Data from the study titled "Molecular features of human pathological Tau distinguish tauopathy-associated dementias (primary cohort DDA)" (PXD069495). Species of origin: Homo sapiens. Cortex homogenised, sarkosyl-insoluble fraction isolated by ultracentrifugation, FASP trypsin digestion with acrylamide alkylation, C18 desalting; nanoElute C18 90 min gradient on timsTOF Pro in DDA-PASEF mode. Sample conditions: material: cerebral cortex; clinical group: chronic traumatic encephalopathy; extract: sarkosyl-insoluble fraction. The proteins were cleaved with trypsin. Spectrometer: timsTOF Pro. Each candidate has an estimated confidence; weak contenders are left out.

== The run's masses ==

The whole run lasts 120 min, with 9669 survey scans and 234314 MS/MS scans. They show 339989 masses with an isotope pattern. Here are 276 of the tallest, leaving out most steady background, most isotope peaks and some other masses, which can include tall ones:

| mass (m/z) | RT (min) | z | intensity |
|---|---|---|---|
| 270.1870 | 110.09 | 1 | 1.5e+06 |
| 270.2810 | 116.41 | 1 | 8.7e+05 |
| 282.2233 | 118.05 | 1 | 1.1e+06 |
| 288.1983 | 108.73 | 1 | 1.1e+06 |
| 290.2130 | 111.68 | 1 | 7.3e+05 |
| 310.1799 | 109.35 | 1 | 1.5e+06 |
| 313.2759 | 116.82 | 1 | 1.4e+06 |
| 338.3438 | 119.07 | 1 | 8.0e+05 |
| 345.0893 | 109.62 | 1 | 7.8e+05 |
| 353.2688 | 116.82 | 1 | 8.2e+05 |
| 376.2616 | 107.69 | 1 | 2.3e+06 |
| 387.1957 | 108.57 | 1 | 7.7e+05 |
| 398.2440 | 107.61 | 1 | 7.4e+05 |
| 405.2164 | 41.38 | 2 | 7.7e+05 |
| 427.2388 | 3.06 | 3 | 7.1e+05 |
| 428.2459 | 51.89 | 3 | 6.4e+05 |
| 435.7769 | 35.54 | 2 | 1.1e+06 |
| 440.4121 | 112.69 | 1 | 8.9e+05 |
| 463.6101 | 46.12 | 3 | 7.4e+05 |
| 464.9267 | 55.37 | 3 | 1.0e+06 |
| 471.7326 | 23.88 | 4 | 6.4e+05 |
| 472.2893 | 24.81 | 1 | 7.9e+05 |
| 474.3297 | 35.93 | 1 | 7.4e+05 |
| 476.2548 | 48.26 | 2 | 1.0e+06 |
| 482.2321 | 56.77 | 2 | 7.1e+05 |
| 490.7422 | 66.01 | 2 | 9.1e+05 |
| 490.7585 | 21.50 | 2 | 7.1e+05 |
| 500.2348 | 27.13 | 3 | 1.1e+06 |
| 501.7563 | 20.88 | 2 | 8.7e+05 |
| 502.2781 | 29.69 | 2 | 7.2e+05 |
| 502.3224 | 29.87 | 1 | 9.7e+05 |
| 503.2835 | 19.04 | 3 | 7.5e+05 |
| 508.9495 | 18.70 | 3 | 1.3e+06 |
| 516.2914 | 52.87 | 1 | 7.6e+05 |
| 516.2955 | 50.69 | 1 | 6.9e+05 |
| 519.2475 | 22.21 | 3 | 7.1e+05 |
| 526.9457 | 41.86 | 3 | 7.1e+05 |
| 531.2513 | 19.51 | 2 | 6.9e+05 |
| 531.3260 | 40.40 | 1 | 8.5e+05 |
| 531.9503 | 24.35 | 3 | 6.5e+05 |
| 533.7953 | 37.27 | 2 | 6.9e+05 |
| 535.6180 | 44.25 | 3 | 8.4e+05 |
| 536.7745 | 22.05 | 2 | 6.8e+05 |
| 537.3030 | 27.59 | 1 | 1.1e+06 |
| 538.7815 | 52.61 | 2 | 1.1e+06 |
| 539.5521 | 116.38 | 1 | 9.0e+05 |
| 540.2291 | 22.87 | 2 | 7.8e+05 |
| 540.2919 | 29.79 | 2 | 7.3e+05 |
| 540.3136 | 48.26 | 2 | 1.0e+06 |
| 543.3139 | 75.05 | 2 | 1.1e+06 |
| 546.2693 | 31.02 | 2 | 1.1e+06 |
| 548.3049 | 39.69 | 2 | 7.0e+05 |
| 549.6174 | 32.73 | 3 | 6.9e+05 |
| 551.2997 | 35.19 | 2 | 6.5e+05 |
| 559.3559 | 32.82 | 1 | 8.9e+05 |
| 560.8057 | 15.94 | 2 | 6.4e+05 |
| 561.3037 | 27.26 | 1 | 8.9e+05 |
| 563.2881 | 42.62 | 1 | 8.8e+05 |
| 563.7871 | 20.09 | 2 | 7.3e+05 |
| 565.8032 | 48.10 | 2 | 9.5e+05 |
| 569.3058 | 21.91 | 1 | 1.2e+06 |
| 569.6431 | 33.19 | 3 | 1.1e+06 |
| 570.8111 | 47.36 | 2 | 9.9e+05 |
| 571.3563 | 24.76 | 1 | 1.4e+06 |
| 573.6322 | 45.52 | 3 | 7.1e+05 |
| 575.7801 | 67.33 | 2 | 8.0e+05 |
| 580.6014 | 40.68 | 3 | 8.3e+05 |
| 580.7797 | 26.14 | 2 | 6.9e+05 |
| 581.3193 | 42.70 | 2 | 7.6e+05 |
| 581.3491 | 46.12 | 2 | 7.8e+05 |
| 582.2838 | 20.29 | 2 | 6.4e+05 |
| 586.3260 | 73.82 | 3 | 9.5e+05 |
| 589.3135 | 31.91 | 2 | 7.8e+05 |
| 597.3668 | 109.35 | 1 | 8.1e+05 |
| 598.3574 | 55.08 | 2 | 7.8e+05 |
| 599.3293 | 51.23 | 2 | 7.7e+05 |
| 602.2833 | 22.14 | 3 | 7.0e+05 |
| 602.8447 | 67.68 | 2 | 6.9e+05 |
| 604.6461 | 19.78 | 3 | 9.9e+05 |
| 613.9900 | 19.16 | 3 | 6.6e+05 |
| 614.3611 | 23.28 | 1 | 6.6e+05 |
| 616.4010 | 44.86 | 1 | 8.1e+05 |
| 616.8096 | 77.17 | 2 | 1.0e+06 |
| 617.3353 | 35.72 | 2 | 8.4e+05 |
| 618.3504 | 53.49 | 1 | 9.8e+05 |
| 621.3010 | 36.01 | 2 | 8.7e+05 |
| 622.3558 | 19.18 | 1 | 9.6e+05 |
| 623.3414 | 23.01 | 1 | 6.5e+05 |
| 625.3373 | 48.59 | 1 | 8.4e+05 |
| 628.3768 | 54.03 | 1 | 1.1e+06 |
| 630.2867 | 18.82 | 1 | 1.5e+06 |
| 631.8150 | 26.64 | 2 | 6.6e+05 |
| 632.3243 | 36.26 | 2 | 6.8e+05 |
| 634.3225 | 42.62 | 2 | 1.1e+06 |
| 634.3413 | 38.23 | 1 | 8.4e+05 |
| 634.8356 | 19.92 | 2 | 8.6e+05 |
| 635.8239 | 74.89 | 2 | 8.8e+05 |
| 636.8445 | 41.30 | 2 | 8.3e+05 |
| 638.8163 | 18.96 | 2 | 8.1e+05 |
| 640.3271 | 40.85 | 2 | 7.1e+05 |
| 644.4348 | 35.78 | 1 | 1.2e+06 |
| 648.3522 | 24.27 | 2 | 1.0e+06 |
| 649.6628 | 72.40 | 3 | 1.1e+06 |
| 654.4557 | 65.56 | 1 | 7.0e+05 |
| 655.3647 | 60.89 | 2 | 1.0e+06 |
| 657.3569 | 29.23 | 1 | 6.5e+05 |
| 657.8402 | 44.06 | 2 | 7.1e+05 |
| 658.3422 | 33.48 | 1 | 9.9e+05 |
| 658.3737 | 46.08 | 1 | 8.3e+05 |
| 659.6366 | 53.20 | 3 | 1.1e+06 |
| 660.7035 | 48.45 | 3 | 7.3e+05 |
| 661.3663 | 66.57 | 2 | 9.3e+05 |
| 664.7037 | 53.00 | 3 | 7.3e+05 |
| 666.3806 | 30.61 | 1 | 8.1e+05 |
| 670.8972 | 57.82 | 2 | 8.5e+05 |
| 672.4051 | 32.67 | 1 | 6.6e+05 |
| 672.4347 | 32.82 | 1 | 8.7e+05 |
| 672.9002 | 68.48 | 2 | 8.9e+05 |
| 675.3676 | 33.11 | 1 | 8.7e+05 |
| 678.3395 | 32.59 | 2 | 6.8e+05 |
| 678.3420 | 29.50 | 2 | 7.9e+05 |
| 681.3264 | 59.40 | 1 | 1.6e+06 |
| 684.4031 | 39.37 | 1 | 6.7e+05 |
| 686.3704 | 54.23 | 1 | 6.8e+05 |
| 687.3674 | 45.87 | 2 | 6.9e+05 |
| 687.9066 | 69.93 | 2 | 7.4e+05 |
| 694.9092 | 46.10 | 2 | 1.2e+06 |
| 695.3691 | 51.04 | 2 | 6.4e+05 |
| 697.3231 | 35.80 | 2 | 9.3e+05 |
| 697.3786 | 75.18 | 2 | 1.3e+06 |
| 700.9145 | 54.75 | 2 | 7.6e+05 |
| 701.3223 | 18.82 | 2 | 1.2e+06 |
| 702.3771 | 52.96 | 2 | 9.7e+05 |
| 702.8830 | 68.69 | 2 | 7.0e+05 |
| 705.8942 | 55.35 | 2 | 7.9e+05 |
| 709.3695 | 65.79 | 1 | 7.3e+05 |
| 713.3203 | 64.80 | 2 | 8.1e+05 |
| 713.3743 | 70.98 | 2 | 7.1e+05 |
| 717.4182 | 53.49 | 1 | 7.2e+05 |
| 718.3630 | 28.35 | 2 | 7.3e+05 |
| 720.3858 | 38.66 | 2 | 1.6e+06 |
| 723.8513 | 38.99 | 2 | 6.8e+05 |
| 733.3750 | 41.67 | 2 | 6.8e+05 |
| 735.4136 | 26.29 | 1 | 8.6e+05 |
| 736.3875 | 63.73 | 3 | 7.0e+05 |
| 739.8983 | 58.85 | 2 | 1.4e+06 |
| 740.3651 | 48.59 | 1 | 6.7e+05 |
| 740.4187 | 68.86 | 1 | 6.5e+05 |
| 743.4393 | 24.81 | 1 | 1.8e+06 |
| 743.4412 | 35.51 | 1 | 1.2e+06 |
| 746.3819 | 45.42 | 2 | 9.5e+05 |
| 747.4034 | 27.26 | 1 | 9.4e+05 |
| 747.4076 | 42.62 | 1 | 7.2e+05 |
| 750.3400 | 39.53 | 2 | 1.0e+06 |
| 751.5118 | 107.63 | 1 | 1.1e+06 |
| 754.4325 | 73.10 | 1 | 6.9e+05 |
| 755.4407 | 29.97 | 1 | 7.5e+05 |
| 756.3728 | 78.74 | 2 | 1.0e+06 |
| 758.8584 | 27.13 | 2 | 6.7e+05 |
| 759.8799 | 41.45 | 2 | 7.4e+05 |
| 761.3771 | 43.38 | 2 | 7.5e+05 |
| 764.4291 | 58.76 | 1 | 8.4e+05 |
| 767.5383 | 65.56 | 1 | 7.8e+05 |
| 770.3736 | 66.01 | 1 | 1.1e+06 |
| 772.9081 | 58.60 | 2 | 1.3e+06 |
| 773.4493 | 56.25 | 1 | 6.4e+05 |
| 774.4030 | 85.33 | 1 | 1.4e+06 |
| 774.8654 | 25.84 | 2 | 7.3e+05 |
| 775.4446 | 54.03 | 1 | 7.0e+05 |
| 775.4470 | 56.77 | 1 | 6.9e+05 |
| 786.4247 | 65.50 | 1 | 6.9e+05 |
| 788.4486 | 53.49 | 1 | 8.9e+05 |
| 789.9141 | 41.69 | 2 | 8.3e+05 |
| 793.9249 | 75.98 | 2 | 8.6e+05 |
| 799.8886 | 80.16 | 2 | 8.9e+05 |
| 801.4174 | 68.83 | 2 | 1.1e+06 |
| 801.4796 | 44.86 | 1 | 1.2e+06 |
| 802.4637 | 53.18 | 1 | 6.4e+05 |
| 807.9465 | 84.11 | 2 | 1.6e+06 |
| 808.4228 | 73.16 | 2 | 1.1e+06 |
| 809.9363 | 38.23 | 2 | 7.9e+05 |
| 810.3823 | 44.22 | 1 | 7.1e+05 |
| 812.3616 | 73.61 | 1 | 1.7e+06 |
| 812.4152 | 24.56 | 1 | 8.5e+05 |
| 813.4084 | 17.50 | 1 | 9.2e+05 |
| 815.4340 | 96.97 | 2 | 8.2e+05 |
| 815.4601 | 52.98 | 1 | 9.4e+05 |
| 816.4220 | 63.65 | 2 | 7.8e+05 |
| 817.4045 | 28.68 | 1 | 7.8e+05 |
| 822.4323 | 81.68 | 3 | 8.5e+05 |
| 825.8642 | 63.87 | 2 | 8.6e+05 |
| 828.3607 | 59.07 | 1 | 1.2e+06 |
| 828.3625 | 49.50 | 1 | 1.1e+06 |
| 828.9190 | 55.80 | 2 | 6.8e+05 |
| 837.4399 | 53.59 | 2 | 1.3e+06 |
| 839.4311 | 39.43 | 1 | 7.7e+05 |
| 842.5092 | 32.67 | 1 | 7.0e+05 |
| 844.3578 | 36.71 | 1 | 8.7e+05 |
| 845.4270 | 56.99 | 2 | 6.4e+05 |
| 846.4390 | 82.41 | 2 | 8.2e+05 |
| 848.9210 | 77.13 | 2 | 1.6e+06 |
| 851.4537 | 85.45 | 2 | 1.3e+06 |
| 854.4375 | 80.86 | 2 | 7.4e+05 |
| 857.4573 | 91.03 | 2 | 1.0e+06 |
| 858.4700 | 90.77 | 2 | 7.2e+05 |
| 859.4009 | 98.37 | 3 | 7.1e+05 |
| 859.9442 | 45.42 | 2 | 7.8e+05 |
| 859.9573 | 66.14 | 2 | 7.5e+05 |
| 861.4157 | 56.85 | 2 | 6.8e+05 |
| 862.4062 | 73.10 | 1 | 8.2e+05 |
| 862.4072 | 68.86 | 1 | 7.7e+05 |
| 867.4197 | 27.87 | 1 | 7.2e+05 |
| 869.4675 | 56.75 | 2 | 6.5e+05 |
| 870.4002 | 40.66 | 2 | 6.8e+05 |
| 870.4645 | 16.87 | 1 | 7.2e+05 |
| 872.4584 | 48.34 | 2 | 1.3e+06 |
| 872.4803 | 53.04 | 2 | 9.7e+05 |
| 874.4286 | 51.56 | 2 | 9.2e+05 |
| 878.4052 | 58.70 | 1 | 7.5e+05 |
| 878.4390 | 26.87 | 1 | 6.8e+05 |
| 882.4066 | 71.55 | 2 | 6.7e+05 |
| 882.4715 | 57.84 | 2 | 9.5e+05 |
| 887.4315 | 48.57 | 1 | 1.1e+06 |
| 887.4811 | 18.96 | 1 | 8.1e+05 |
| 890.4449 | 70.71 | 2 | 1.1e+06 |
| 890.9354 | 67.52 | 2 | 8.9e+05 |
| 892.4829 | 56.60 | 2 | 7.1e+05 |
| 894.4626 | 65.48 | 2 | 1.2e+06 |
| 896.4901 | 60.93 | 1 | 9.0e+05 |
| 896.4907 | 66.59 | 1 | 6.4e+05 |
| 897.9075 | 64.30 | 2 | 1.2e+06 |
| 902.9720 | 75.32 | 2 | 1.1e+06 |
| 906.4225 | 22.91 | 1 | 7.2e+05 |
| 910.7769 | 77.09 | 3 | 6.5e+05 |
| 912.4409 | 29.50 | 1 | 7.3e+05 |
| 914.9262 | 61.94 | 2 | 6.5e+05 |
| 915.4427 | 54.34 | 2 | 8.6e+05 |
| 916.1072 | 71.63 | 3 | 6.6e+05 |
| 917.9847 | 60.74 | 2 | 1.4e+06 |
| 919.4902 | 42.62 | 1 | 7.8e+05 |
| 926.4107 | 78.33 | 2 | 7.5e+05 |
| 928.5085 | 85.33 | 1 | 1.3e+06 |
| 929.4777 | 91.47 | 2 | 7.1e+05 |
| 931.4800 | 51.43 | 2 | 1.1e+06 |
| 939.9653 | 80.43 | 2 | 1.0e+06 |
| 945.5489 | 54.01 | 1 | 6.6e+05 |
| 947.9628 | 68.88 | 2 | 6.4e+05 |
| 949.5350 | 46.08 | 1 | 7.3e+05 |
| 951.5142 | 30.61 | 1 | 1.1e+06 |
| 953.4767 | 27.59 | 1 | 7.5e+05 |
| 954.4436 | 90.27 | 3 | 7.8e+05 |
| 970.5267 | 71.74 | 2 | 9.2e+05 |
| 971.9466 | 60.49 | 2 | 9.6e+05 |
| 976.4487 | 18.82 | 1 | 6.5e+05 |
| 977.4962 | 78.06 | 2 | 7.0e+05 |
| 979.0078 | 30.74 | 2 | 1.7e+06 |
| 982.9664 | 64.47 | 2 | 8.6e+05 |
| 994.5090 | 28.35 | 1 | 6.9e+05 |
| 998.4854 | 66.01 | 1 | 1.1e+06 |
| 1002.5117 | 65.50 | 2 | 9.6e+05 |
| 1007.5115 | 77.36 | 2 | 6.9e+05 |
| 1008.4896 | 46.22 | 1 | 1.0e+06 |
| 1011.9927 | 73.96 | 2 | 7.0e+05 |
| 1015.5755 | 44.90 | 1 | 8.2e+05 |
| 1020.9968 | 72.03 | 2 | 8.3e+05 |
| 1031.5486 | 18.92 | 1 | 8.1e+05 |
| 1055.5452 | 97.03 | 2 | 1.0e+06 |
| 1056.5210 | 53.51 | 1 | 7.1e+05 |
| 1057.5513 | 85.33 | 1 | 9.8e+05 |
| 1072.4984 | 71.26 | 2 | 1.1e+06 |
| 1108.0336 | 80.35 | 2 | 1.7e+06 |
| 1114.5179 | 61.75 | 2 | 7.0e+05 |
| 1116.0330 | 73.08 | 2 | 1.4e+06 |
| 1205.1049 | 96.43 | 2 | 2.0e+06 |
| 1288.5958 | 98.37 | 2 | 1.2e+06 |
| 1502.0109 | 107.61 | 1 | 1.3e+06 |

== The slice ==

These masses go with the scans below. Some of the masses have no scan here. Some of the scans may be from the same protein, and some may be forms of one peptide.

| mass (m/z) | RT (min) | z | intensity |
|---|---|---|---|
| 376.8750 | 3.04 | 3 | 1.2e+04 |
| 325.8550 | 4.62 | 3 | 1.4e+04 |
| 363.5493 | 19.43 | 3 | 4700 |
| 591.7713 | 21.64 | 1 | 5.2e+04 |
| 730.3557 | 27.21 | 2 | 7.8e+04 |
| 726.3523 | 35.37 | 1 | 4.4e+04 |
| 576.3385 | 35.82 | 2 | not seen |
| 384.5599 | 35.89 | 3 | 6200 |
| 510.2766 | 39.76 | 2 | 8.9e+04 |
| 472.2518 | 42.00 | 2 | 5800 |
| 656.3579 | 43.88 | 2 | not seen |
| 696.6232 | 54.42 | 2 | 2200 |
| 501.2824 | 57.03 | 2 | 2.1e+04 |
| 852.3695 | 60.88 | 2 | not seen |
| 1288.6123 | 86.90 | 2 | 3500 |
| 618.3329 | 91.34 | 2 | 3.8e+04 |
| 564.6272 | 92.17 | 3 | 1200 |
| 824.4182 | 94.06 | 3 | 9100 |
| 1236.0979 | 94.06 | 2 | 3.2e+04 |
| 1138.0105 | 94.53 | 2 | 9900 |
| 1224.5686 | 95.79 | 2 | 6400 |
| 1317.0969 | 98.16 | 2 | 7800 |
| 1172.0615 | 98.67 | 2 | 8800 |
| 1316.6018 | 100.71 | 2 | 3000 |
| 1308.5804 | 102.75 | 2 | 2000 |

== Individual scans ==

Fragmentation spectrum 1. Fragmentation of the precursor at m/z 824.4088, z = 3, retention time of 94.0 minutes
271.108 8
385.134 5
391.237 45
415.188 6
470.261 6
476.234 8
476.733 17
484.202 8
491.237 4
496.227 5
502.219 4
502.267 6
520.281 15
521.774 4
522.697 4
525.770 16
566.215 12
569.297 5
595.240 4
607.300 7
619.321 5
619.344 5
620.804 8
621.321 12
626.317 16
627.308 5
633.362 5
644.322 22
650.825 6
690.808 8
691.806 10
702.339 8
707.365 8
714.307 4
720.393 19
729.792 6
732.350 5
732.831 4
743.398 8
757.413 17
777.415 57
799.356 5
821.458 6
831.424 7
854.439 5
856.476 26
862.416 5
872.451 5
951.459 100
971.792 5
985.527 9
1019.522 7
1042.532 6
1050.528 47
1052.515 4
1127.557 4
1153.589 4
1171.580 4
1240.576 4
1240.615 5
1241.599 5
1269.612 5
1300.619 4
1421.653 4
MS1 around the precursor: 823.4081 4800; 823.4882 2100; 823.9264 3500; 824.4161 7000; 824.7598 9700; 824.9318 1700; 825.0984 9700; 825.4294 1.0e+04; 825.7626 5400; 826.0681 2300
Ion assignments:
ion	m/z
y3 +PFK	391.237
y4 +E	520.281
y5 +I	633.362
y6 +S	720.393
y7 +G	777.415
y8 +C[Propionamide]	951.459
y8^2+	476.234
y9 +V	1050.528
y9^2+	525.770
y10^2+ +Y	607.300
y11 +S	1300.619
y11^2+	650.825
b6	644.322
b7 +L	757.413
b8 +V	856.476
b9 +E	985.527
b10 +G	1042.532
b11 +E	1171.580
b13 +SY	1421.653
y4-H2O	502.267
y14-H2O^2+	799.356
b6-H2O	626.317
b6-NH3	627.308
b11-H2O	1153.589
b12-H2O	1240.615
b12-NH3	1241.599
LDQL internal	470.261
Peptide call: ISSLDQLVEGESYVC[Propionamide]GSIEPFK 99%
From: Serine/threonine-protein kinase DCLK1 (DCLK1, O15075)

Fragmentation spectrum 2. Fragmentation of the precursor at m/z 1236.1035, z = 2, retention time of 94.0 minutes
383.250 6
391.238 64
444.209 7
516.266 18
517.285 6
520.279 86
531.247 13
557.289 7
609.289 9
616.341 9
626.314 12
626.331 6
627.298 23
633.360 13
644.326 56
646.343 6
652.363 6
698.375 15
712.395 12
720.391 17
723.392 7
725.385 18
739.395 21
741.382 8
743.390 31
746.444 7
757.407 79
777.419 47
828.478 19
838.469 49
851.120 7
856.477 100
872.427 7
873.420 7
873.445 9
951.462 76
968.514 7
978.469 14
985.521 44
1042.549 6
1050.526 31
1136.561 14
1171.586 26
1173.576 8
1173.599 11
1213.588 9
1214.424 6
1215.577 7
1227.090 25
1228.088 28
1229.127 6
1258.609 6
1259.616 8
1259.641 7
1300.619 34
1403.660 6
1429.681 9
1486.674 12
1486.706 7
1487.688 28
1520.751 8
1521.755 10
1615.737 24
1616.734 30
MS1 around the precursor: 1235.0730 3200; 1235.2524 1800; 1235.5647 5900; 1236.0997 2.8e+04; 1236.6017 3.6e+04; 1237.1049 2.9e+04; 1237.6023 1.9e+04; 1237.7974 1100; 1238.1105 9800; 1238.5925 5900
Same neutral mass as scan 1, in a different charge state and at about the same time. Shared peaks include that scan's y3, y4, y5, y6, y7, y8, y9 and y11.
Ion assignments:
ion	m/z
y3 +PFK	391.238
y4 +E	520.279
y5 +I	633.360
y6 +S	720.391
y7 +G	777.419
y8 +C[Propionamide]	951.462
y9 +V	1050.526
y10 +Y	1213.588
y11 +S	1300.619
y12 +E	1429.681
y13 +G	1486.674
y14 +E	1615.737
y17^2+ +QLV	978.469
b5	516.266
b6 +Q	644.326
b7 +L	757.407
b8 +V	856.477
b9 +E	985.521
b10 +G	1042.549
b11 +E	1171.586
b12 +S	1258.609
b14 +YV	1520.751
y5-NH3	616.341
b6-H2O	626.314
b6-NH3	627.298
b7-H2O	739.395
b8-H2O	838.469
b13-H2O	1403.660
a8	828.478
p-H2O^2+	1227.090
SLDQ internal	444.209
b12 iso1	1259.616
b14 iso1	1521.755
y14 iso1	1616.734
Peptide call: ISSLDQLVEGESYVC[Propionamide]GSIEPFK 99%
From: Serine/threonine-protein kinase DCLK1 (DCLK1, O15075)

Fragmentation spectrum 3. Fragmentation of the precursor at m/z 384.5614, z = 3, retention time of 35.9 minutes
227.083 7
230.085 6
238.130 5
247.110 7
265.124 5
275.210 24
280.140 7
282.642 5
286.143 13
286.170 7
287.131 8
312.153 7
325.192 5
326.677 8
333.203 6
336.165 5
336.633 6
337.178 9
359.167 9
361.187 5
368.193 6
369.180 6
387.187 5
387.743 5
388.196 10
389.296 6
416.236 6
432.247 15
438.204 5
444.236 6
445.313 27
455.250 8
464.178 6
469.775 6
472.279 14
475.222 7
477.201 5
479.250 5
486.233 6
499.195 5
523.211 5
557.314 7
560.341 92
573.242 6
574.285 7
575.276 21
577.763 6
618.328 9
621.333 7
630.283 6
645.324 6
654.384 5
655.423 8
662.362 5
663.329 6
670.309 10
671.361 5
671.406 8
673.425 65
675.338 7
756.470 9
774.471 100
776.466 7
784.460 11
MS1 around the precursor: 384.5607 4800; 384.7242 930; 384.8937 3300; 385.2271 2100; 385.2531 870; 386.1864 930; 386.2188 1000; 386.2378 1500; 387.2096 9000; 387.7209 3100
Ion assignments:
ion	m/z
y2 +KK	275.210
y4 +GL	445.313
y5 +D	560.341
y6 +I	673.425
y7 +T	774.471
y7^2+	387.743
b4	479.250
IDG internal	286.143
TIDG internal	387.187
Peptide call: TIYTIDGLKK 99%
From: Serine/threonine-protein kinase DCLK1 (DCLK1, O15075)

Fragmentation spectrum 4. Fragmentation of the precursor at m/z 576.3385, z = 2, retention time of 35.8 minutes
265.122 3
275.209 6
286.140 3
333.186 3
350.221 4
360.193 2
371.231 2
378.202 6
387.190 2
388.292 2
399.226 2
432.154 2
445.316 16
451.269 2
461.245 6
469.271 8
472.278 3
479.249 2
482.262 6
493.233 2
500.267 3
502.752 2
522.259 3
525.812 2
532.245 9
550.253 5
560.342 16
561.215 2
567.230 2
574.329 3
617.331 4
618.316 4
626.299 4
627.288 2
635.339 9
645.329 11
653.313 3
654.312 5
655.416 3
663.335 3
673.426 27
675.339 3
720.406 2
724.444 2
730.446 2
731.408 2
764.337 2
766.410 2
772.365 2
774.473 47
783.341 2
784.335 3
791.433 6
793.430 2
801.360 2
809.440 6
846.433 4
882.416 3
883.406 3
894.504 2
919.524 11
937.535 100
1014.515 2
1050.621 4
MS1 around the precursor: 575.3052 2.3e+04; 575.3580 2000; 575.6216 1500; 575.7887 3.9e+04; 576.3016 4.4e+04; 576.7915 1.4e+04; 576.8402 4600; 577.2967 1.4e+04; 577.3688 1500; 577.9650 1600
The same neutral mass as scan 3, at another charge and at about the same time. Recurring here: scan 3's b4, y2, y4, y5, y6 and y7.
Ion assignments:
ion	m/z
y2 +KK	275.209
y3 +L	388.292
y4 +G	445.316
y5 +D	560.342
y6 +I	673.426
y7 +T	774.473
y8 +Y	937.535
y8^2+	469.271
y9 +I	1050.621
y9^2+	525.812
b3 +TIY	378.202
b4 +T	479.249
y6-H2O	655.416
y8-H2O	919.524
b3-H2O	360.193
b4-H2O	461.245
b5-H2O	574.329
IDG internal	286.140
TIDG internal	387.190
IDGL internal	399.226
YTID internal	493.233
Peptide call: TIYTIDGLKK 99%
From: Serine/threonine-protein kinase DCLK1 (DCLK1, O15075)

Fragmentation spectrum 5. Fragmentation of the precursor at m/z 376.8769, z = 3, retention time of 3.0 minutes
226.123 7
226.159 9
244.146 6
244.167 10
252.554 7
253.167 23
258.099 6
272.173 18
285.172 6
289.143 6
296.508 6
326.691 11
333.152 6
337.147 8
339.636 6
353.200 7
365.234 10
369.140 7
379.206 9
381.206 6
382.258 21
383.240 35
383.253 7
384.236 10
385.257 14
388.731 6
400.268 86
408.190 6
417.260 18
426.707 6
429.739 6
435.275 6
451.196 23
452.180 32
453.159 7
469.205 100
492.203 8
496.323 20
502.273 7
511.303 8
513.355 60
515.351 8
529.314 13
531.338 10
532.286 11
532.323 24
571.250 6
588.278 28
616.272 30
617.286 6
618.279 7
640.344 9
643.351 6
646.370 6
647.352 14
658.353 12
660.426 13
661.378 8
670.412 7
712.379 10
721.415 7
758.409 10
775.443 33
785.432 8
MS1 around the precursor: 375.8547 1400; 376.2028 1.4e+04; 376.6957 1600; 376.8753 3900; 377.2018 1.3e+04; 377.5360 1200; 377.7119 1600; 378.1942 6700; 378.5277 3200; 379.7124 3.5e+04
Ion assignments:
ion	m/z
y2 +PK	244.167
y3 +R	400.268
y4 +I	513.355
y5 +F	660.426
y6 +D	775.443
b4	469.205
b5 +F	616.272
y3-H2O	382.258
y3-NH3	383.240
y4-NH3	496.323
y6-NH3	758.409
b3-NH3	337.147
b4-H2O	451.196
b4-NH3	452.180
a5	588.278
FIR internal	417.260
DFIR internal	532.286
Peptide call: [Glu->pyro-Glu]-ENKDFIRPK 75%; alternatively none of these 25%
From: Serine/threonine-protein kinase DCLK1 (DCLK1, O15075), if the peptide is right

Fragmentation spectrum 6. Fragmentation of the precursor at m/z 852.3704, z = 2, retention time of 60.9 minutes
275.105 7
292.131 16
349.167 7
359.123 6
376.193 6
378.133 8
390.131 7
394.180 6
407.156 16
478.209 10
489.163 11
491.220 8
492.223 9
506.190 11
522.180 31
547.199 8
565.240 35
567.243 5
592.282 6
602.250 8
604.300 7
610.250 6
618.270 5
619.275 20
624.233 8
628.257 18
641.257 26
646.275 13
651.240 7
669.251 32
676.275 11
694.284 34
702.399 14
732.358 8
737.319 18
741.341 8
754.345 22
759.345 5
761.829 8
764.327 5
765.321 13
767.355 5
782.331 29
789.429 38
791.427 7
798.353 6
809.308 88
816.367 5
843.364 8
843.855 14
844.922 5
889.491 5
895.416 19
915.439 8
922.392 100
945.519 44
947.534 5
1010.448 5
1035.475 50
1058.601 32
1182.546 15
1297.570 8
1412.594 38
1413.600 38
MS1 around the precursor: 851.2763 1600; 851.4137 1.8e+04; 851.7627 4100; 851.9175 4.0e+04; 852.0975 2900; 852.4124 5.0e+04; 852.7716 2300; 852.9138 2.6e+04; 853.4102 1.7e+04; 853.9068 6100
Ion assignments:
ion	m/z
y2 +C[Propionamide]R	349.167
y3 +E	478.209
y4 +S	565.240
y5 +E	694.284
y6 +D	809.308
y7 +L	922.392
y8 +L	1035.475
y9 +F	1182.546
y10 +D	1297.570
y11 +D	1412.594
b2 +YQ	292.131
b3 +D	407.156
b4 +D	522.180
b5 +F	669.251
b6 +L	782.331
b7 +L	895.416
b8 +D	1010.448
y5-H2O	676.275
y12-H2O^2+	761.829
b2-NH3	275.105
b3-NH3	390.131
b5-H2O	651.240
b6-H2O	764.327
b6-NH3	765.321
a5	641.257
a6	754.345
p-H2O^2+	843.364
p-NH3^2+	843.855
QDDF internal	506.190
y11 iso1	1413.600
Peptide call: YQDDFLLDESEC[Propionamide]R 99%
From: Serine/threonine-protein kinase DCLK1 (DCLK1, O15075)
Probable second peptide in the scan: TDQDSVIGVSPAVM[Oxidation]IR [z=2] - b5 547.199, y6 702.399, y7 789.429, b9 915.439, y9 945.519, y10 1058.601

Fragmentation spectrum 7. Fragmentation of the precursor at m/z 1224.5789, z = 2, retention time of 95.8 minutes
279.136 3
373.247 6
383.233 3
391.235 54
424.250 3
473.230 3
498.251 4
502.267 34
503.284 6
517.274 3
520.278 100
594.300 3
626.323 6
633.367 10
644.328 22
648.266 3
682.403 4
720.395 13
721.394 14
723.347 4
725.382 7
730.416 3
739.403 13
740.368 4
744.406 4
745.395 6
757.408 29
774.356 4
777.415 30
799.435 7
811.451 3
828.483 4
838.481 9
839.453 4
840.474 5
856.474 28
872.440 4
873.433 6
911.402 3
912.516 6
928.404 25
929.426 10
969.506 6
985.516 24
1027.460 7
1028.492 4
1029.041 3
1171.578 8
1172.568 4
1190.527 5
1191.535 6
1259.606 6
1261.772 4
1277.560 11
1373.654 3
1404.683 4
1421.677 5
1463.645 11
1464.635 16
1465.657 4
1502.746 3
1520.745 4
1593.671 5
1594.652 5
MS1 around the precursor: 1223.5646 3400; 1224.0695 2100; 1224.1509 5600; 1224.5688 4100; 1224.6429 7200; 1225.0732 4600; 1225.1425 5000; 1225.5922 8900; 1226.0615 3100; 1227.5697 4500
Relative to scan 2, the neutral mass is about 23.05 Da lighter. Recurring here: that scan's b9, b11, b14, y3, y4, y5, y6 and y7. Shifted by that mass: that scan's y8 to 928.404, y9 to 1027.460, y10 to 1190.527, y11 to 1277.560, y13 to 1463.645.
Ion assignments:
ion	m/z
y3 +PFK	391.235
y4 +E	520.278
y5 +I	633.367
y6 +S	720.395
y7 +G	777.415
y8 +C[Trioxidation]	928.404
y9 +V	1027.460
y10 +Y	1190.527
y11 +S	1277.560
y13 +GE	1463.645
b6	644.328
b7 +L	757.408
b8 +V	856.474
b9 +E	985.516
b11 +GE	1171.578
b13 +SY	1421.677
b14 +V	1520.745
y4-H2O	502.267
b4-H2O	383.233
b5-H2O	498.251
b6-H2O	626.323
b7-H2O	739.403
b8-H2O	838.481
b8-NH3	839.453
b14-H2O	1502.746
a8	828.483
y10 iso1	1191.535
y13 iso1	1464.635
Peptide call: ISSLDQLVEGESYVC[Trioxidation]GSIEPFK 90%
From: Serine/threonine-protein kinase DCLK1 (DCLK1, O15075)

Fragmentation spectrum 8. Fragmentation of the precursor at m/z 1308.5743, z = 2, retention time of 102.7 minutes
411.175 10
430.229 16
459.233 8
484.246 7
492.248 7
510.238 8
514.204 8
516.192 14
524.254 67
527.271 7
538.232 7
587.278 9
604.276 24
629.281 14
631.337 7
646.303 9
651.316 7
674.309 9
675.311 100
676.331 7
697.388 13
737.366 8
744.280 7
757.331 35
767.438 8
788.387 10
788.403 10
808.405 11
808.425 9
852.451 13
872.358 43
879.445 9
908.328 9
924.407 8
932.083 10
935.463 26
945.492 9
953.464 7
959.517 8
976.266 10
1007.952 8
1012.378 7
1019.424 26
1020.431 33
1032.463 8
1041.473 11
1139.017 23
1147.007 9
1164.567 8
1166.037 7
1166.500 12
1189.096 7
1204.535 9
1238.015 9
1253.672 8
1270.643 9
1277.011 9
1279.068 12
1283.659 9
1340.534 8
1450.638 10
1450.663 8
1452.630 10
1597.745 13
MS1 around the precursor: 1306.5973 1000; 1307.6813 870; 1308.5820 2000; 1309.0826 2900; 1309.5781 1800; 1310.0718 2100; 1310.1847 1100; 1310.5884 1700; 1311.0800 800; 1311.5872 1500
Ion assignments:
ion	m/z
y4	430.229
y5 +C[Propionamide]	604.276
y6 +A	675.311
y7 +I	788.403
y8 +F	935.463
y13	1450.663
y14 +F	1597.745
b4	516.192
b5 +L	629.281
b6 +Q	757.331
b7 +D	872.358
b8 +F	1019.424
b9 +F	1166.500
QDFF internal	538.232
b8 iso1	1020.431
Peptide call: [Gln->pyro-Glu]-QVMC[Propionamide]LQDFFGDDDIFIAC[Propionamide]GPEK 99%
From: Serine/threonine-protein kinase DCLK1 (DCLK1, O15075)

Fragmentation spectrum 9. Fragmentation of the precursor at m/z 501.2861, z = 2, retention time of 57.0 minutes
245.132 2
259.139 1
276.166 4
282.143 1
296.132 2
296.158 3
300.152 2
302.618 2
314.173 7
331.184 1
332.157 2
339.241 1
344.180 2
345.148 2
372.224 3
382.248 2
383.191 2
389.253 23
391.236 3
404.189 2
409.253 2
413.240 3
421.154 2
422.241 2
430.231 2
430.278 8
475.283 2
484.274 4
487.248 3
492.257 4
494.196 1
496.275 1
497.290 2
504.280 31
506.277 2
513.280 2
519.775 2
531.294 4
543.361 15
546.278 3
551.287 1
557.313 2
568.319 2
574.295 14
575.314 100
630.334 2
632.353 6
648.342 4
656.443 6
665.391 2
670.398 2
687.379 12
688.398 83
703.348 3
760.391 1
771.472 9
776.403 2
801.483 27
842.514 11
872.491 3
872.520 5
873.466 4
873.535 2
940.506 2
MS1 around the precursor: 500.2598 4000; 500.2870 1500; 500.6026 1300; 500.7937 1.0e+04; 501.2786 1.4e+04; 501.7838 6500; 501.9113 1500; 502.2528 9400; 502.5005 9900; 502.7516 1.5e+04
Ion assignments:
ion	m/z
y2 +TR	276.166
y3 +L	389.253
y4 +D	504.280
y5 +A	575.314
y6 +L	688.398
y7 +L	801.483
y8 +A	872.520
b3 +EAL	314.173
y2-NH3	259.139
y3-NH3	372.224
y4-NH3	487.248
b3-H2O	296.158
LLAD internal	413.240
Peptide call: EALLADLTR 99%
From: Serine/threonine-protein kinase DCLK1 (DCLK1, O15075)

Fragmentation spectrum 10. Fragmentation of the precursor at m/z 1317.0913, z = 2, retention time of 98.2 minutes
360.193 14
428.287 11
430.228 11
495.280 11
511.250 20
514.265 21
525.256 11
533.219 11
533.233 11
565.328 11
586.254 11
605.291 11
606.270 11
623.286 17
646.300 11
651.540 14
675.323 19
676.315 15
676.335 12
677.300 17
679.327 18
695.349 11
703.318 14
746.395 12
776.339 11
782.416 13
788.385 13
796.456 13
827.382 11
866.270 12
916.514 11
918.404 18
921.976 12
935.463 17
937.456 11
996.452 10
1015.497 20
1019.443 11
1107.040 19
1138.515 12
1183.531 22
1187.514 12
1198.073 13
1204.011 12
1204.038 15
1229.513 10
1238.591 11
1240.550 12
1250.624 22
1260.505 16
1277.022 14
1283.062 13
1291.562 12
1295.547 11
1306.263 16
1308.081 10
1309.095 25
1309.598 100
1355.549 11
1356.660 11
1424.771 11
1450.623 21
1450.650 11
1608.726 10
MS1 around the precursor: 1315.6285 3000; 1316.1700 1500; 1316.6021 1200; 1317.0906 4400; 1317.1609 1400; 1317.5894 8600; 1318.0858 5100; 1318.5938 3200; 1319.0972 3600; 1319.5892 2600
Against scan 8, this peptide measures about 17.03 Da heavier. Recurring here: scan 8's y4, y6, y7, y8 and y13. Moved by the same mass: scan 8's b4 to 533.219, b5 to 646.300, b9 to 1183.531.
Ion assignments:
ion	m/z
y4	430.228
y6 +AC[Propionamide]	675.323
y7 +I	788.385
y8 +F	935.463
y13	1450.650
b4	533.219
b5 +L	646.300
b9	1183.531
b10 +G	1240.550
y5-H2O	586.254
b8-NH3	1019.443
p-H2O^2+	1308.081
Peptide call: QVMC[Propionamide]LQDFFGDDDIFIAC[Propionamide]GPEK 90%
From: Serine/threonine-protein kinase DCLK1 (DCLK1, O15075)

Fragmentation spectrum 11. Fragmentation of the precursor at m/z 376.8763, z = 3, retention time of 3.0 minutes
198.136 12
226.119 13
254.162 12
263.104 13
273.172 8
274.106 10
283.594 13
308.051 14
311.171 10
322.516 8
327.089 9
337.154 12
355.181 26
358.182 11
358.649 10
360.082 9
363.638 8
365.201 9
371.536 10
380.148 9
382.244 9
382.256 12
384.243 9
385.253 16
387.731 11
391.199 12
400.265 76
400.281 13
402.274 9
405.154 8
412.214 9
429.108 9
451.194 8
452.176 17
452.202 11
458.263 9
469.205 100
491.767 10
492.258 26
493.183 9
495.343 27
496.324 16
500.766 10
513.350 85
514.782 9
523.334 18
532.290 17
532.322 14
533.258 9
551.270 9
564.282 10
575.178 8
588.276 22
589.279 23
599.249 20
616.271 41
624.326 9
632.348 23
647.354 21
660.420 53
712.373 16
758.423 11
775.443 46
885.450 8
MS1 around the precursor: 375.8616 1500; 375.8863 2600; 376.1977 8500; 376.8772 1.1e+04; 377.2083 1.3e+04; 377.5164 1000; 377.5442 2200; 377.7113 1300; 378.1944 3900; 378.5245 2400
Ion assignments:
ion	m/z
y3 +RPK	400.265
y4 +I	513.350
y5 +F	660.420
y6 +D	775.443
b4	469.205
b5 +F	616.271
b7 +IR	885.450
b8^2+ +P	491.767
y3-H2O	382.256
y4-H2O	495.343
y4-NH3	496.324
y6-NH3	758.423
b3-NH3	337.154
b4-H2O	451.194
b4-NH3	452.176
b5-NH3	599.249
a5	588.276
RP internal	254.162
DF internal	263.104
KDF internal	391.199
DFIR internal	532.290
Peptide call: [Glu->pyro-Glu]-ENKDFIRPK 75%; alternatively none of these 25%
From: Serine/threonine-protein kinase DCLK1 (DCLK1, O15075), if the peptide is right

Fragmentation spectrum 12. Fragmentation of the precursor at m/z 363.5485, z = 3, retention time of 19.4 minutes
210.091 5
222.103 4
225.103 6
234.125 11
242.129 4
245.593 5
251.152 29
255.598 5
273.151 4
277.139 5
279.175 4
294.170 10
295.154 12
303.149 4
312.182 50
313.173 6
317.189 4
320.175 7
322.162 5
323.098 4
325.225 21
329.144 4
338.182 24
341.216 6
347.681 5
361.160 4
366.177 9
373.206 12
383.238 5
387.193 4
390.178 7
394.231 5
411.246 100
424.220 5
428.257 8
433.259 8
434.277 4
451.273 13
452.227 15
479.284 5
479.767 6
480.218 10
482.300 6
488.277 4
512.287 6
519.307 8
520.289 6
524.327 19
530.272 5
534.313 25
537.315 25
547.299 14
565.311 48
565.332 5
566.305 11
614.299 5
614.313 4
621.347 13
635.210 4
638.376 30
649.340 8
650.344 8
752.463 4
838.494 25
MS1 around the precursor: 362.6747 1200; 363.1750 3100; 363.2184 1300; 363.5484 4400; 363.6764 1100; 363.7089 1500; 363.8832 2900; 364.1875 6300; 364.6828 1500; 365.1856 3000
Ion assignments:
ion	m/z
y2 +HR	312.182
y3 +V	411.246
y4 +I	524.327
y5 +N	638.376
y7 +SL	838.494
y8^2+ +H	488.277
b2 +LH	251.152
b3 +S	338.182
b4 +L	451.273
b5 +N	565.311
y2-H2O	294.170
y2-NH3	295.154
y5-NH3	621.347
y8-NH3^2+	479.767
b3-H2O	320.175
b4-H2O	433.259
b5-H2O	547.299
a5	537.315
HSLN internal	452.227
Peptide call: LHSLNIVHR 99%
From: Serine/threonine-protein kinase DCLK1 (DCLK1, O15075) (or a close relative)

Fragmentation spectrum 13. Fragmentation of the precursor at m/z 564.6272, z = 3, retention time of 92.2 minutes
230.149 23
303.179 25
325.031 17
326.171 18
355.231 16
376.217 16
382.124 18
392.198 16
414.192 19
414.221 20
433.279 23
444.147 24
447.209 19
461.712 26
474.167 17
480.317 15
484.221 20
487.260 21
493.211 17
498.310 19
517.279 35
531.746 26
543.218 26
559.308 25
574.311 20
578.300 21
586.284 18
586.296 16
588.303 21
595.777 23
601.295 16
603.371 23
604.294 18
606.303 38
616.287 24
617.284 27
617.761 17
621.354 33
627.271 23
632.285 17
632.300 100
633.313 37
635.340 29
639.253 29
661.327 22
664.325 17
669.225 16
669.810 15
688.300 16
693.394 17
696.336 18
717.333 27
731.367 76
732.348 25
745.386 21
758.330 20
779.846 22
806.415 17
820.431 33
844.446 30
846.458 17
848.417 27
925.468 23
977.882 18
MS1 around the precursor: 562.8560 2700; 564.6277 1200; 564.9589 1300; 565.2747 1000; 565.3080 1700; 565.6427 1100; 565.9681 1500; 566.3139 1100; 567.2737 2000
Ion assignments:
ion	m/z
y2 +QR	303.179
y4 +VD	517.279
y5 +D	632.300
y6 +V	731.367
y7 +L	844.446
b5	604.294
b7 +ML	848.417
y7-NH3^2+	414.221
b5-H2O	586.296
b6-H2O	717.333
a7	820.431
ITM[Oxidation]M internal	493.211
Peptide call: ELITM[Oxidation]MLLVDVDQR 70%; alternatively ELITMM[Oxidation]LLVDVDQR 15%
From: Serine/threonine-protein kinase DCLK1 (DCLK1, O15075)

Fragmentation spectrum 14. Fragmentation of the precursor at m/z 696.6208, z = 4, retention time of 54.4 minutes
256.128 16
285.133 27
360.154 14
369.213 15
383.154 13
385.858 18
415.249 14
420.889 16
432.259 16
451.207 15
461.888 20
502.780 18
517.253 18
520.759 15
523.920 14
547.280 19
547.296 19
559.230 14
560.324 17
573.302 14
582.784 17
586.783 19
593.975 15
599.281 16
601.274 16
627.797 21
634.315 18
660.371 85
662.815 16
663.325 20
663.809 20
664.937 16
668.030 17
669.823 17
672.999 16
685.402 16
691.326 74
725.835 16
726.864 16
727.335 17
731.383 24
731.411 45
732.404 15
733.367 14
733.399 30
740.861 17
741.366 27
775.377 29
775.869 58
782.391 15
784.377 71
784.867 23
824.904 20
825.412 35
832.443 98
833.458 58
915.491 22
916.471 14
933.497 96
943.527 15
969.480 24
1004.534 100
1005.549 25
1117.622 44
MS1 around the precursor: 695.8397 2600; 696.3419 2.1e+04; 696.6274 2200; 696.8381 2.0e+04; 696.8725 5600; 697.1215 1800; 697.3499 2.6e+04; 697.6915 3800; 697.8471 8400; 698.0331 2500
Ion assignments:
ion	m/z
y3 +KER	432.259
y4 +D	547.280
y5 +L	660.371
y6 +A	731.411
y7 +T	832.443
y8 +T	933.497
y9 +A	1004.534
y9^2+	502.780
y10 +I	1117.622
y20^3+	668.030
b2 +HF	285.133
b7	782.391
b13^2+	662.815
b14^2+ +G	691.326
b15^2+ +V	740.861
b16^2+ +S	784.377
b18^3+ +VI	593.975
y8-H2O	915.491
y8-NH3	916.471
b11-H2O^2+	582.784
b16-H2O^2+	775.377
b16-NH3^2+	775.869
b17-H2O^2+	824.904
b17-NH3^2+	825.412
TGP internal	256.128
b15^2+ iso1	741.366
Peptide call: HFNTGPKPN[Deamidated]STAAGVSVIATTALDKER 75%; alternatively HFN[Deamidated]TGPKPNSTAAGVSVIATTALDKER 10%
From: Serine/threonine-protein kinase DCLK1 (DCLK1, O15075)

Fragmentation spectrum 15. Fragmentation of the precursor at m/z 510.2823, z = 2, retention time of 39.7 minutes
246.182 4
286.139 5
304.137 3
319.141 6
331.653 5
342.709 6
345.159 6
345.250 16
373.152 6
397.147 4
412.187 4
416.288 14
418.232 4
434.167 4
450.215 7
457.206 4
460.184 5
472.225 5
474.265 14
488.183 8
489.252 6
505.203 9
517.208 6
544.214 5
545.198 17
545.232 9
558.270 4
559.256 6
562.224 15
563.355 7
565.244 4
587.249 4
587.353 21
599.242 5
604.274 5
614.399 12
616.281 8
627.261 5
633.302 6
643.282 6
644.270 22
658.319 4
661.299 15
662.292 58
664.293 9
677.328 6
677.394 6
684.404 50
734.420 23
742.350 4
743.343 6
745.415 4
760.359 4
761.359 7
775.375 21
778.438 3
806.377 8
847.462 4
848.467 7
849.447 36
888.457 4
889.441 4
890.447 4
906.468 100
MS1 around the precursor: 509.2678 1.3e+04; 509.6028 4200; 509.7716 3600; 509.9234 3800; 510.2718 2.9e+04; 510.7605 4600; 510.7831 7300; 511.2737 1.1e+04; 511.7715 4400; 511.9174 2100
Ion assignments:
ion	m/z
y2 +VK	246.182
y3 +V	345.250
y4 +A	416.288
y5 +F	563.355
y6 +N	677.394
y7 +G	734.420
y8 +D	849.447
y9 +G	906.468
b3 +IGD	286.139
b5 +GN	457.206
b6 +F	604.274
y9-H2O	888.457
y9-NH3	889.441
b6-NH3	587.249
GNF internal	319.141
DGNF internal	434.167
y9-NH3 iso1	890.447
Peptide call: IGDGNFAVVK 99%
From: Serine/threonine-protein kinase DCLK1 (DCLK1, O15075) (or a close relative)

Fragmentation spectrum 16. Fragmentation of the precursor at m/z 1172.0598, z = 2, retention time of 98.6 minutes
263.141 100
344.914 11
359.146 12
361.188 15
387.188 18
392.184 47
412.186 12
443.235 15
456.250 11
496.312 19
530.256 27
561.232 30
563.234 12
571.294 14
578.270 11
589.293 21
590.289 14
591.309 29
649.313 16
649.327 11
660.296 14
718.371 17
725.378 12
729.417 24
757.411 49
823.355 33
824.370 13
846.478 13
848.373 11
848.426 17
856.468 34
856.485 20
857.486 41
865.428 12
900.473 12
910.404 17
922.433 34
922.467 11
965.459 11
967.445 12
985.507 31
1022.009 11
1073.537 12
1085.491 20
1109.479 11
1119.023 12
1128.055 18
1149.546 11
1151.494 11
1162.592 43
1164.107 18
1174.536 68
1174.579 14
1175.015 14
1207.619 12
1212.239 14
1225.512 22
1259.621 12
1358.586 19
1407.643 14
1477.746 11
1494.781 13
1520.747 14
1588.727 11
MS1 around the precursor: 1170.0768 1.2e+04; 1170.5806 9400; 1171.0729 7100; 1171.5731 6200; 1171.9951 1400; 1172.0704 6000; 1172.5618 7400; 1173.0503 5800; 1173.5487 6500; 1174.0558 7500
Against scan 2, this peptide measures about 128.09 Da lighter. Recurring here: scan 2's b7, b8, b9 and b14. Moved by the same mass: scan 2's y4 to 392.184 (y3 here), y8 to 823.355 (y7 here), y9 to 922.433 (y8 here), y10 to 1085.491 (y9 here), y13 to 1358.586 (y12 here).
Ion assignments:
ion	m/z
y2 +PF	263.141
y3 +E	392.184
y6 +GSI	649.313
y7 +C[Propionamide]	823.355
y8 +V	922.433
y9 +Y	1085.491
y12 +GES	1358.586
b7	757.411
b8 +V	856.485
b9 +E	985.507
b14	1520.747
a7	729.417
GSIE internal	387.188
Peptide call: ISSLDQLVEGESYVC[Propionamide]GSIEPF 90%
From: Serine/threonine-protein kinase DCLK1 (DCLK1, O15075)

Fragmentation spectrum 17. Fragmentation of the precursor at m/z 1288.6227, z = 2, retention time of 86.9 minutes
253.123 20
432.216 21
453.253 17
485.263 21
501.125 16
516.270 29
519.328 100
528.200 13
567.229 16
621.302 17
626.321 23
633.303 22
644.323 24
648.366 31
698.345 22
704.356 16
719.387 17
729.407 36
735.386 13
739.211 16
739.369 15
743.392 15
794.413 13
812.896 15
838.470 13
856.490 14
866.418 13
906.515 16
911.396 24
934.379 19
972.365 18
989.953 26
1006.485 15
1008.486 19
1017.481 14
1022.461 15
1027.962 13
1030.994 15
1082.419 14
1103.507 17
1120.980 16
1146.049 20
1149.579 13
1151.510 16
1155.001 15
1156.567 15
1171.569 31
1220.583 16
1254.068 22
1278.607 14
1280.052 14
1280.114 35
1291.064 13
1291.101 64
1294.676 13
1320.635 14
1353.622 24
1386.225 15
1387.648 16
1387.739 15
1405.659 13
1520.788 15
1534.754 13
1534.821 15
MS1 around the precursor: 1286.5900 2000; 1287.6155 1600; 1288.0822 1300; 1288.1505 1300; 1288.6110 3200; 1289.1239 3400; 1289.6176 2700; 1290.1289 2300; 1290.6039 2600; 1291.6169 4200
Ion assignments:
ion	m/z
y4	519.328
y5 +E	648.366
y12	1405.659
y18^2+	1030.994
b5	516.270
b6 +Q	644.323
b8 +LV	856.490
b11 +EGE	1171.569
y12-H2O	1387.648
b6-H2O	626.321
b8-H2O	838.470
p-NH3^2+	1280.114
Peptide call: ISSLDQLVEGESYVC[Trioxidation]GSIEPFKK 35%; alternatively none of these 65%
From: Serine/threonine-protein kinase DCLK1 (DCLK1, O15075), if the peptide is right

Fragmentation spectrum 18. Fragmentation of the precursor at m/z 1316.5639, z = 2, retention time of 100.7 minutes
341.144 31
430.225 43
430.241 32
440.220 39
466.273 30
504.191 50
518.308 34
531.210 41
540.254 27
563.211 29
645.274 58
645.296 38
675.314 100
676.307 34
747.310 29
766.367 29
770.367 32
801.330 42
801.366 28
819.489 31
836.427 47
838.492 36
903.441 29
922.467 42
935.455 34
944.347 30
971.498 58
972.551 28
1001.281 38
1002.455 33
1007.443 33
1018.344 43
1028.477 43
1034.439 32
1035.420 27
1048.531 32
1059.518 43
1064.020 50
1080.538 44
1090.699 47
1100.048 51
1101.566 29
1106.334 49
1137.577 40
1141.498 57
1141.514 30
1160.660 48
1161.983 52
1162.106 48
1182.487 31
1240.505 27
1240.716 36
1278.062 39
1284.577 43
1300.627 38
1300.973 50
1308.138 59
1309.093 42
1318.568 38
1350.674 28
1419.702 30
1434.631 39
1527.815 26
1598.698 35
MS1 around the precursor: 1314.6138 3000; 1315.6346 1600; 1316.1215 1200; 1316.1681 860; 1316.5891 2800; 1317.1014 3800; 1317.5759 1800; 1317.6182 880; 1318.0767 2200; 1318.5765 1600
Compared with scan 8, the neutral mass is about 15.98 Da heavier. The peaks in common include that scan's y4, y6 and y8. Moved by the same mass: scan 8's b5 to 645.274, b8 to 1035.420, b9 to 1182.487.
Ion assignments:
ion	m/z
y4	430.225
y6 +AC[Propionamide]	675.314
y8 +FI	935.455
y9 +I	1048.531
b5	645.274
b8 +QDF	1035.420
b9 +F	1182.487
y7-H2O	770.367
Peptide call: [Gln->pyro-Glu]-QVM[Oxidation]C[Propionamide]LQDFFGDDDIFIAC[Propionamide]GPEK 90%
From: Serine/threonine-protein kinase DCLK1 (DCLK1, O15075)

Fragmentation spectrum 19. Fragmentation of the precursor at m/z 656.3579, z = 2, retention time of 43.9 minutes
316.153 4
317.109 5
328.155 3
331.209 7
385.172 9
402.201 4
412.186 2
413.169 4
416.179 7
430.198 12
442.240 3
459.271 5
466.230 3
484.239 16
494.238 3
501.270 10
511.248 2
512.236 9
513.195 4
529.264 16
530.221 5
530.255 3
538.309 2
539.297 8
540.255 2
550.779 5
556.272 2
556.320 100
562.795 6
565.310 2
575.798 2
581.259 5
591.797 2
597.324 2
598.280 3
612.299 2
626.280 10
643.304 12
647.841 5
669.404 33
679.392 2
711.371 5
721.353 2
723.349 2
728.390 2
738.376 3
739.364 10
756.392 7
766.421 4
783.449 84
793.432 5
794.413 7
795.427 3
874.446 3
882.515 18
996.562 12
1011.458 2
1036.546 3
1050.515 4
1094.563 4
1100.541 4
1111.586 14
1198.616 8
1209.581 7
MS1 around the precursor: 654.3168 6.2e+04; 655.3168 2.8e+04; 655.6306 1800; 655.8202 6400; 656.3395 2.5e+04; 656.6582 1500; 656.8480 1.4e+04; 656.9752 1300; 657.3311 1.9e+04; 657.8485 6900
Ion assignments:
ion	m/z
y3 +GVR	331.209
y4 +Q	459.271
y5 +P	556.320
y6 +L	669.404
y7 +N	783.449
y8 +V	882.515
y9 +N	996.562
y10 +D	1111.586
y11 +S	1198.616
b3 +LSD	316.153
b4 +N	430.198
b5 +V	529.264
b6 +N	643.304
b7 +L	756.392
y4-NH3	442.240
y5-NH3	539.297
y7-NH3	766.421
y10-NH3	1094.563
b4-H2O	412.186
b4-NH3	413.169
b5-H2O	511.248
b5-NH3	512.236
b6-NH3	626.280
b7-H2O	738.376
b7-NH3	739.364
a4	402.201
a5	501.270
a7	728.390
p-NH3^2+	647.841
SDN internal	317.109
SDNV internal	416.179
Peptide call: LSDNVNLPQGVR 99%
From: Serine/threonine-protein kinase DCLK1 (DCLK1, O15075) (or a close relative)

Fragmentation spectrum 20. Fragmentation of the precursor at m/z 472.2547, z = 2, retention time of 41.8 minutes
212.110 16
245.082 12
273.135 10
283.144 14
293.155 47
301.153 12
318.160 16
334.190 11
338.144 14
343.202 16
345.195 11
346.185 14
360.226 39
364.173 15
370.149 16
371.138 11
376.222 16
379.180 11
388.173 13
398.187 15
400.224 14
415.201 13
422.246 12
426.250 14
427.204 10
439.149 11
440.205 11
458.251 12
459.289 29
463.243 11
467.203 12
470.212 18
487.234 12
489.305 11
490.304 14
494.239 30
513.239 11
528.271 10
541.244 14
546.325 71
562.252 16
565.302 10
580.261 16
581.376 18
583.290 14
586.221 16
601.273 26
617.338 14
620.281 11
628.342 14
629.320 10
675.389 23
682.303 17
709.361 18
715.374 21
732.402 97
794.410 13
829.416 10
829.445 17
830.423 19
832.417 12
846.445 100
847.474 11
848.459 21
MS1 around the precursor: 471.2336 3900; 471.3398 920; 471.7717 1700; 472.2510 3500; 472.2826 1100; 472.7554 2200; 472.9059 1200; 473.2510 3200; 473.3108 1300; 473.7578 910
Ion assignments:
ion	m/z
y3 +NVK	360.226
y4 +V	459.289
y5 +S	546.325
y6 +W	732.402
y7 +N	846.445
b3 +PNW	398.187
y3-NH3	343.202
y6-NH3	715.374
y7-NH3	829.416
b4-H2O	467.203
p-H2O^2+	463.243
SVN internal	301.153
Peptide call: PNWSVNVK 99%
From: Serine/threonine-protein kinase DCLK1 (DCLK1, O15075) (or a close relative)

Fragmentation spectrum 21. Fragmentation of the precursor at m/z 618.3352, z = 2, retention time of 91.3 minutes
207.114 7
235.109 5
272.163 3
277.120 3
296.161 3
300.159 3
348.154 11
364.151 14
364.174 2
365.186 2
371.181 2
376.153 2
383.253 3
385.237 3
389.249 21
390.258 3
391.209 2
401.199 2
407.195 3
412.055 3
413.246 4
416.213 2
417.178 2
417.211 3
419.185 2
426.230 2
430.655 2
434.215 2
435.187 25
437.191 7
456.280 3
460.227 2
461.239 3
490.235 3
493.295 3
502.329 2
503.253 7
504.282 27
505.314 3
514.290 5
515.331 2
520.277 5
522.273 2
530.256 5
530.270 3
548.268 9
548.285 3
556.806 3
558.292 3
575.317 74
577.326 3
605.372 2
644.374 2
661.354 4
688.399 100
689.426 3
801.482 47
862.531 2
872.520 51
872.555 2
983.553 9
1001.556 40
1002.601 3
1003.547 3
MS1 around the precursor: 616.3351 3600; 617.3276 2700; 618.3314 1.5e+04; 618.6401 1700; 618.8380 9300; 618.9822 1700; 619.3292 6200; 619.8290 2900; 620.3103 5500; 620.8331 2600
Compared with scan 9, the neutral mass is about 234.10 Da heavier. Shared peaks include that scan's y3, y4, y5, y6, y7 and y8. Shifted by that mass: that scan's b3 to 548.268 (b5 here).
Ion assignments:
ion	m/z
y3 +LTR	389.249
y4 +D	504.282
y5 +A	575.317
y6 +L	688.399
y7 +L	801.482
y8 +A	872.520
y9 +E	1001.556
b2 +SF	235.109
b3 +E	364.151
b4 +A	435.187
b5 +L	548.268
b6 +L	661.354
y5-NH3	558.292
y9-H2O	983.553
b4-H2O	417.178
b5-H2O	530.256
a2	207.114
a4	407.195
a5	520.277
FE internal	277.120
FEA internal	348.154
FEAL internal	461.239
Peptide call: SFEALLADLTR 99%
From: Serine/threonine-protein kinase DCLK1 (DCLK1, O15075)

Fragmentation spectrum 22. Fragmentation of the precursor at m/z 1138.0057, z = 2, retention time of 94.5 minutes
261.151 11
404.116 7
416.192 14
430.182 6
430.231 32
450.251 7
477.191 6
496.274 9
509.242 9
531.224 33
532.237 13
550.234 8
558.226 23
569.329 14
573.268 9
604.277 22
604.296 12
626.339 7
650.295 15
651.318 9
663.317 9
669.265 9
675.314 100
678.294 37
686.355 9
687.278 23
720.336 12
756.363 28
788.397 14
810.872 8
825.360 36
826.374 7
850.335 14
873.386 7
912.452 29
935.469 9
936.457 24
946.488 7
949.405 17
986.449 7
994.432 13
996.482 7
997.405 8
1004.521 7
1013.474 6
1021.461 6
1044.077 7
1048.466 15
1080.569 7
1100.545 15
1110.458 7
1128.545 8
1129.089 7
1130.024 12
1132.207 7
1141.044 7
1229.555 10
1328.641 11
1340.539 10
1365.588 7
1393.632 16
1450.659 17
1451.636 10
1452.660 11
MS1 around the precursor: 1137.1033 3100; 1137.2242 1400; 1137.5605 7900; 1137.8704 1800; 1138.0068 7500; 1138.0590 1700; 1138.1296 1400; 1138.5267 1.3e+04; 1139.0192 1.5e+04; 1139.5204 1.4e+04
Against scan 10, the neutral mass is about 358.17 Da lighter. Recurring here: that scan's y4, y6, y7, y8 and y13. Moved by the same mass: that scan's b9 to 825.360 (b6 here).
Ion assignments:
ion	m/z
y4	430.231
y5 +C[Propionamide]	604.277
y6 +A	675.314
y7 +I	788.397
y8 +F	935.469
y12	1393.632
y13 +G	1450.659
y17^2+	994.432
b3 +C[Propionamide]LQ	416.192
b4 +D	531.224
b5 +F	678.294
b6 +F	825.360
b8 +GD	997.405
b11 +DDI	1340.539
a5	650.295
Peptide call: C[Propionamide]LQDFFGDDDIFIAC[Propionamide]GPEK 99%
From: Serine/threonine-protein kinase DCLK1 (DCLK1, O15075)

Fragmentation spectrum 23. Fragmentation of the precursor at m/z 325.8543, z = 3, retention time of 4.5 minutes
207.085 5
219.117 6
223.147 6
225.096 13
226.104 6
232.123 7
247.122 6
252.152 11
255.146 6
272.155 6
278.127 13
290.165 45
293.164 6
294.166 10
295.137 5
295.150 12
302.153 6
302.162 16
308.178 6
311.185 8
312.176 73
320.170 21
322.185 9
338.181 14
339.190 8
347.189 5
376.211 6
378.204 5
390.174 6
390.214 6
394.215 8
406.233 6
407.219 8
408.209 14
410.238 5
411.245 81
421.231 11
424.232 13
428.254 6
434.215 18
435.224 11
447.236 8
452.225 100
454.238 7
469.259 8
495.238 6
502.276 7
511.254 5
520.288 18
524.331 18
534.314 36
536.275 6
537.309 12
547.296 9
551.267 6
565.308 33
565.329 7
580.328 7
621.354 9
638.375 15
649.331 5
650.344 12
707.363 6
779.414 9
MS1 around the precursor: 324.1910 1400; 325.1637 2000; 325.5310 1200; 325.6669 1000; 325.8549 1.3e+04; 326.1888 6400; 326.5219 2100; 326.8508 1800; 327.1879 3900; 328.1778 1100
Against scan 12, the neutral mass is about 113.08 Da lighter. Recurring here: scan 12's y2, y3, y4 and y5. Moved by the same mass: that scan's b3 to 225.096 (b2 here), b5 to 452.225 (b4 here).
Ion assignments:
ion	m/z
y2 +HR	312.176
y3 +V	411.245
y4 +I	524.331
y5 +N	638.375
b2 +HS	225.096
b3 +L	338.181
b4 +N	452.225
b5 +I	565.308
y2-H2O	294.166
y2-NH3	295.150
y3-NH3	394.215
y5-NH3	621.354
b2-H2O	207.085
b3-H2O	320.170
b4-H2O	434.215
b5-H2O	547.296
a4	424.232
a5	537.309
Peptide call: HSLNIVHR 99%
From: Serine/threonine-protein kinase DCLK1 (DCLK1, O15075) (or a close relative)

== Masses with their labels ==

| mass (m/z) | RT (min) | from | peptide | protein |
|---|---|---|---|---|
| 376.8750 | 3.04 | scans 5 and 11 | [Glu->pyro-Glu]-ENKDFIRPK (uncertain) | DCLK1, if the peptide is right |
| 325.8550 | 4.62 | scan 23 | HSLNIVHR | DCLK1 (or a close relative) |
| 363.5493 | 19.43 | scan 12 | LHSLNIVHR | DCLK1 (or a close relative) |
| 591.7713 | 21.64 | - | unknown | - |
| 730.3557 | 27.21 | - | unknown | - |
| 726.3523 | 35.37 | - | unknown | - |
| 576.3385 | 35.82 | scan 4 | TIYTIDGLKK | DCLK1 |
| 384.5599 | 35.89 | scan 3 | TIYTIDGLKK | DCLK1 |
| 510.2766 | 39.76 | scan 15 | IGDGNFAVVK | DCLK1 (or a close relative) |
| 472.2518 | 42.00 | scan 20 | PNWSVNVK | DCLK1 (or a close relative) |
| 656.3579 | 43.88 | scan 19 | LSDNVNLPQGVR | DCLK1 (or a close relative) |
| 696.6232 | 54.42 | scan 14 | HFNTGPKPN[Deamidated]STAAGVSVIATTALDKER (site uncertain) | DCLK1 |
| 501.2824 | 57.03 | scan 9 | EALLADLTR | DCLK1 |
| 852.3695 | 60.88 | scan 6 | YQDDFLLDESEC[Propionamide]R | DCLK1 |
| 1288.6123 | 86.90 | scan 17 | ISSLDQLVEGESYVC[Trioxidation]GSIEPFKK (only a guess) | DCLK1, if the peptide is right |
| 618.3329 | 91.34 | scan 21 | SFEALLADLTR | DCLK1 |
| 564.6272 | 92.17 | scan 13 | ELITM[Oxidation]MLLVDVDQR (site uncertain) | DCLK1 |
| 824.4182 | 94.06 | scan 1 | ISSLDQLVEGESYVC[Propionamide]GSIEPFK | DCLK1 |
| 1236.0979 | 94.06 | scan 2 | ISSLDQLVEGESYVC[Propionamide]GSIEPFK | DCLK1 |
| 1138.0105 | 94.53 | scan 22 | C[Propionamide]LQDFFGDDDIFIAC[Propionamide]GPEK | DCLK1 |
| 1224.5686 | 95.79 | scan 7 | ISSLDQLVEGESYVC[Trioxidation]GSIEPFK | DCLK1 |
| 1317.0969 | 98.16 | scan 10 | QVMC[Propionamide]LQDFFGDDDIFIAC[Propionamide]GPEK | DCLK1 |
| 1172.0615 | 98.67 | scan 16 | ISSLDQLVEGESYVC[Propionamide]GSIEPF | DCLK1 |
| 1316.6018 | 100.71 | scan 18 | [Gln->pyro-Glu]-QVM[Oxidation]C[Propionamide]LQDFFGDDDIFIAC[Propionamide]GPEK | DCLK1 |
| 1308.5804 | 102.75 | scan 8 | [Gln->pyro-Glu]-QVMC[Propionamide]LQDFFGDDDIFIAC[Propionamide]GPEK | DCLK1 |

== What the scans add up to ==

- Scans 1, 2, 3, 4, 6, 7, 8, 9, 10, 12, 13, 14, 15, 16, 18, 19, 20, 21, 22 and 23: 15 peptides of Serine/threonine-protein kinase DCLK1 (DCLK1, O15075). These scans cover residues 83-93, 95-138, 148-155, 241-262, 265-277, 396-405, 502-510, 622-635 and 668-694 of its 740 residues. 5 of the peptides could also come from a close relative. Scans 5, 11 and 17 may belong here too.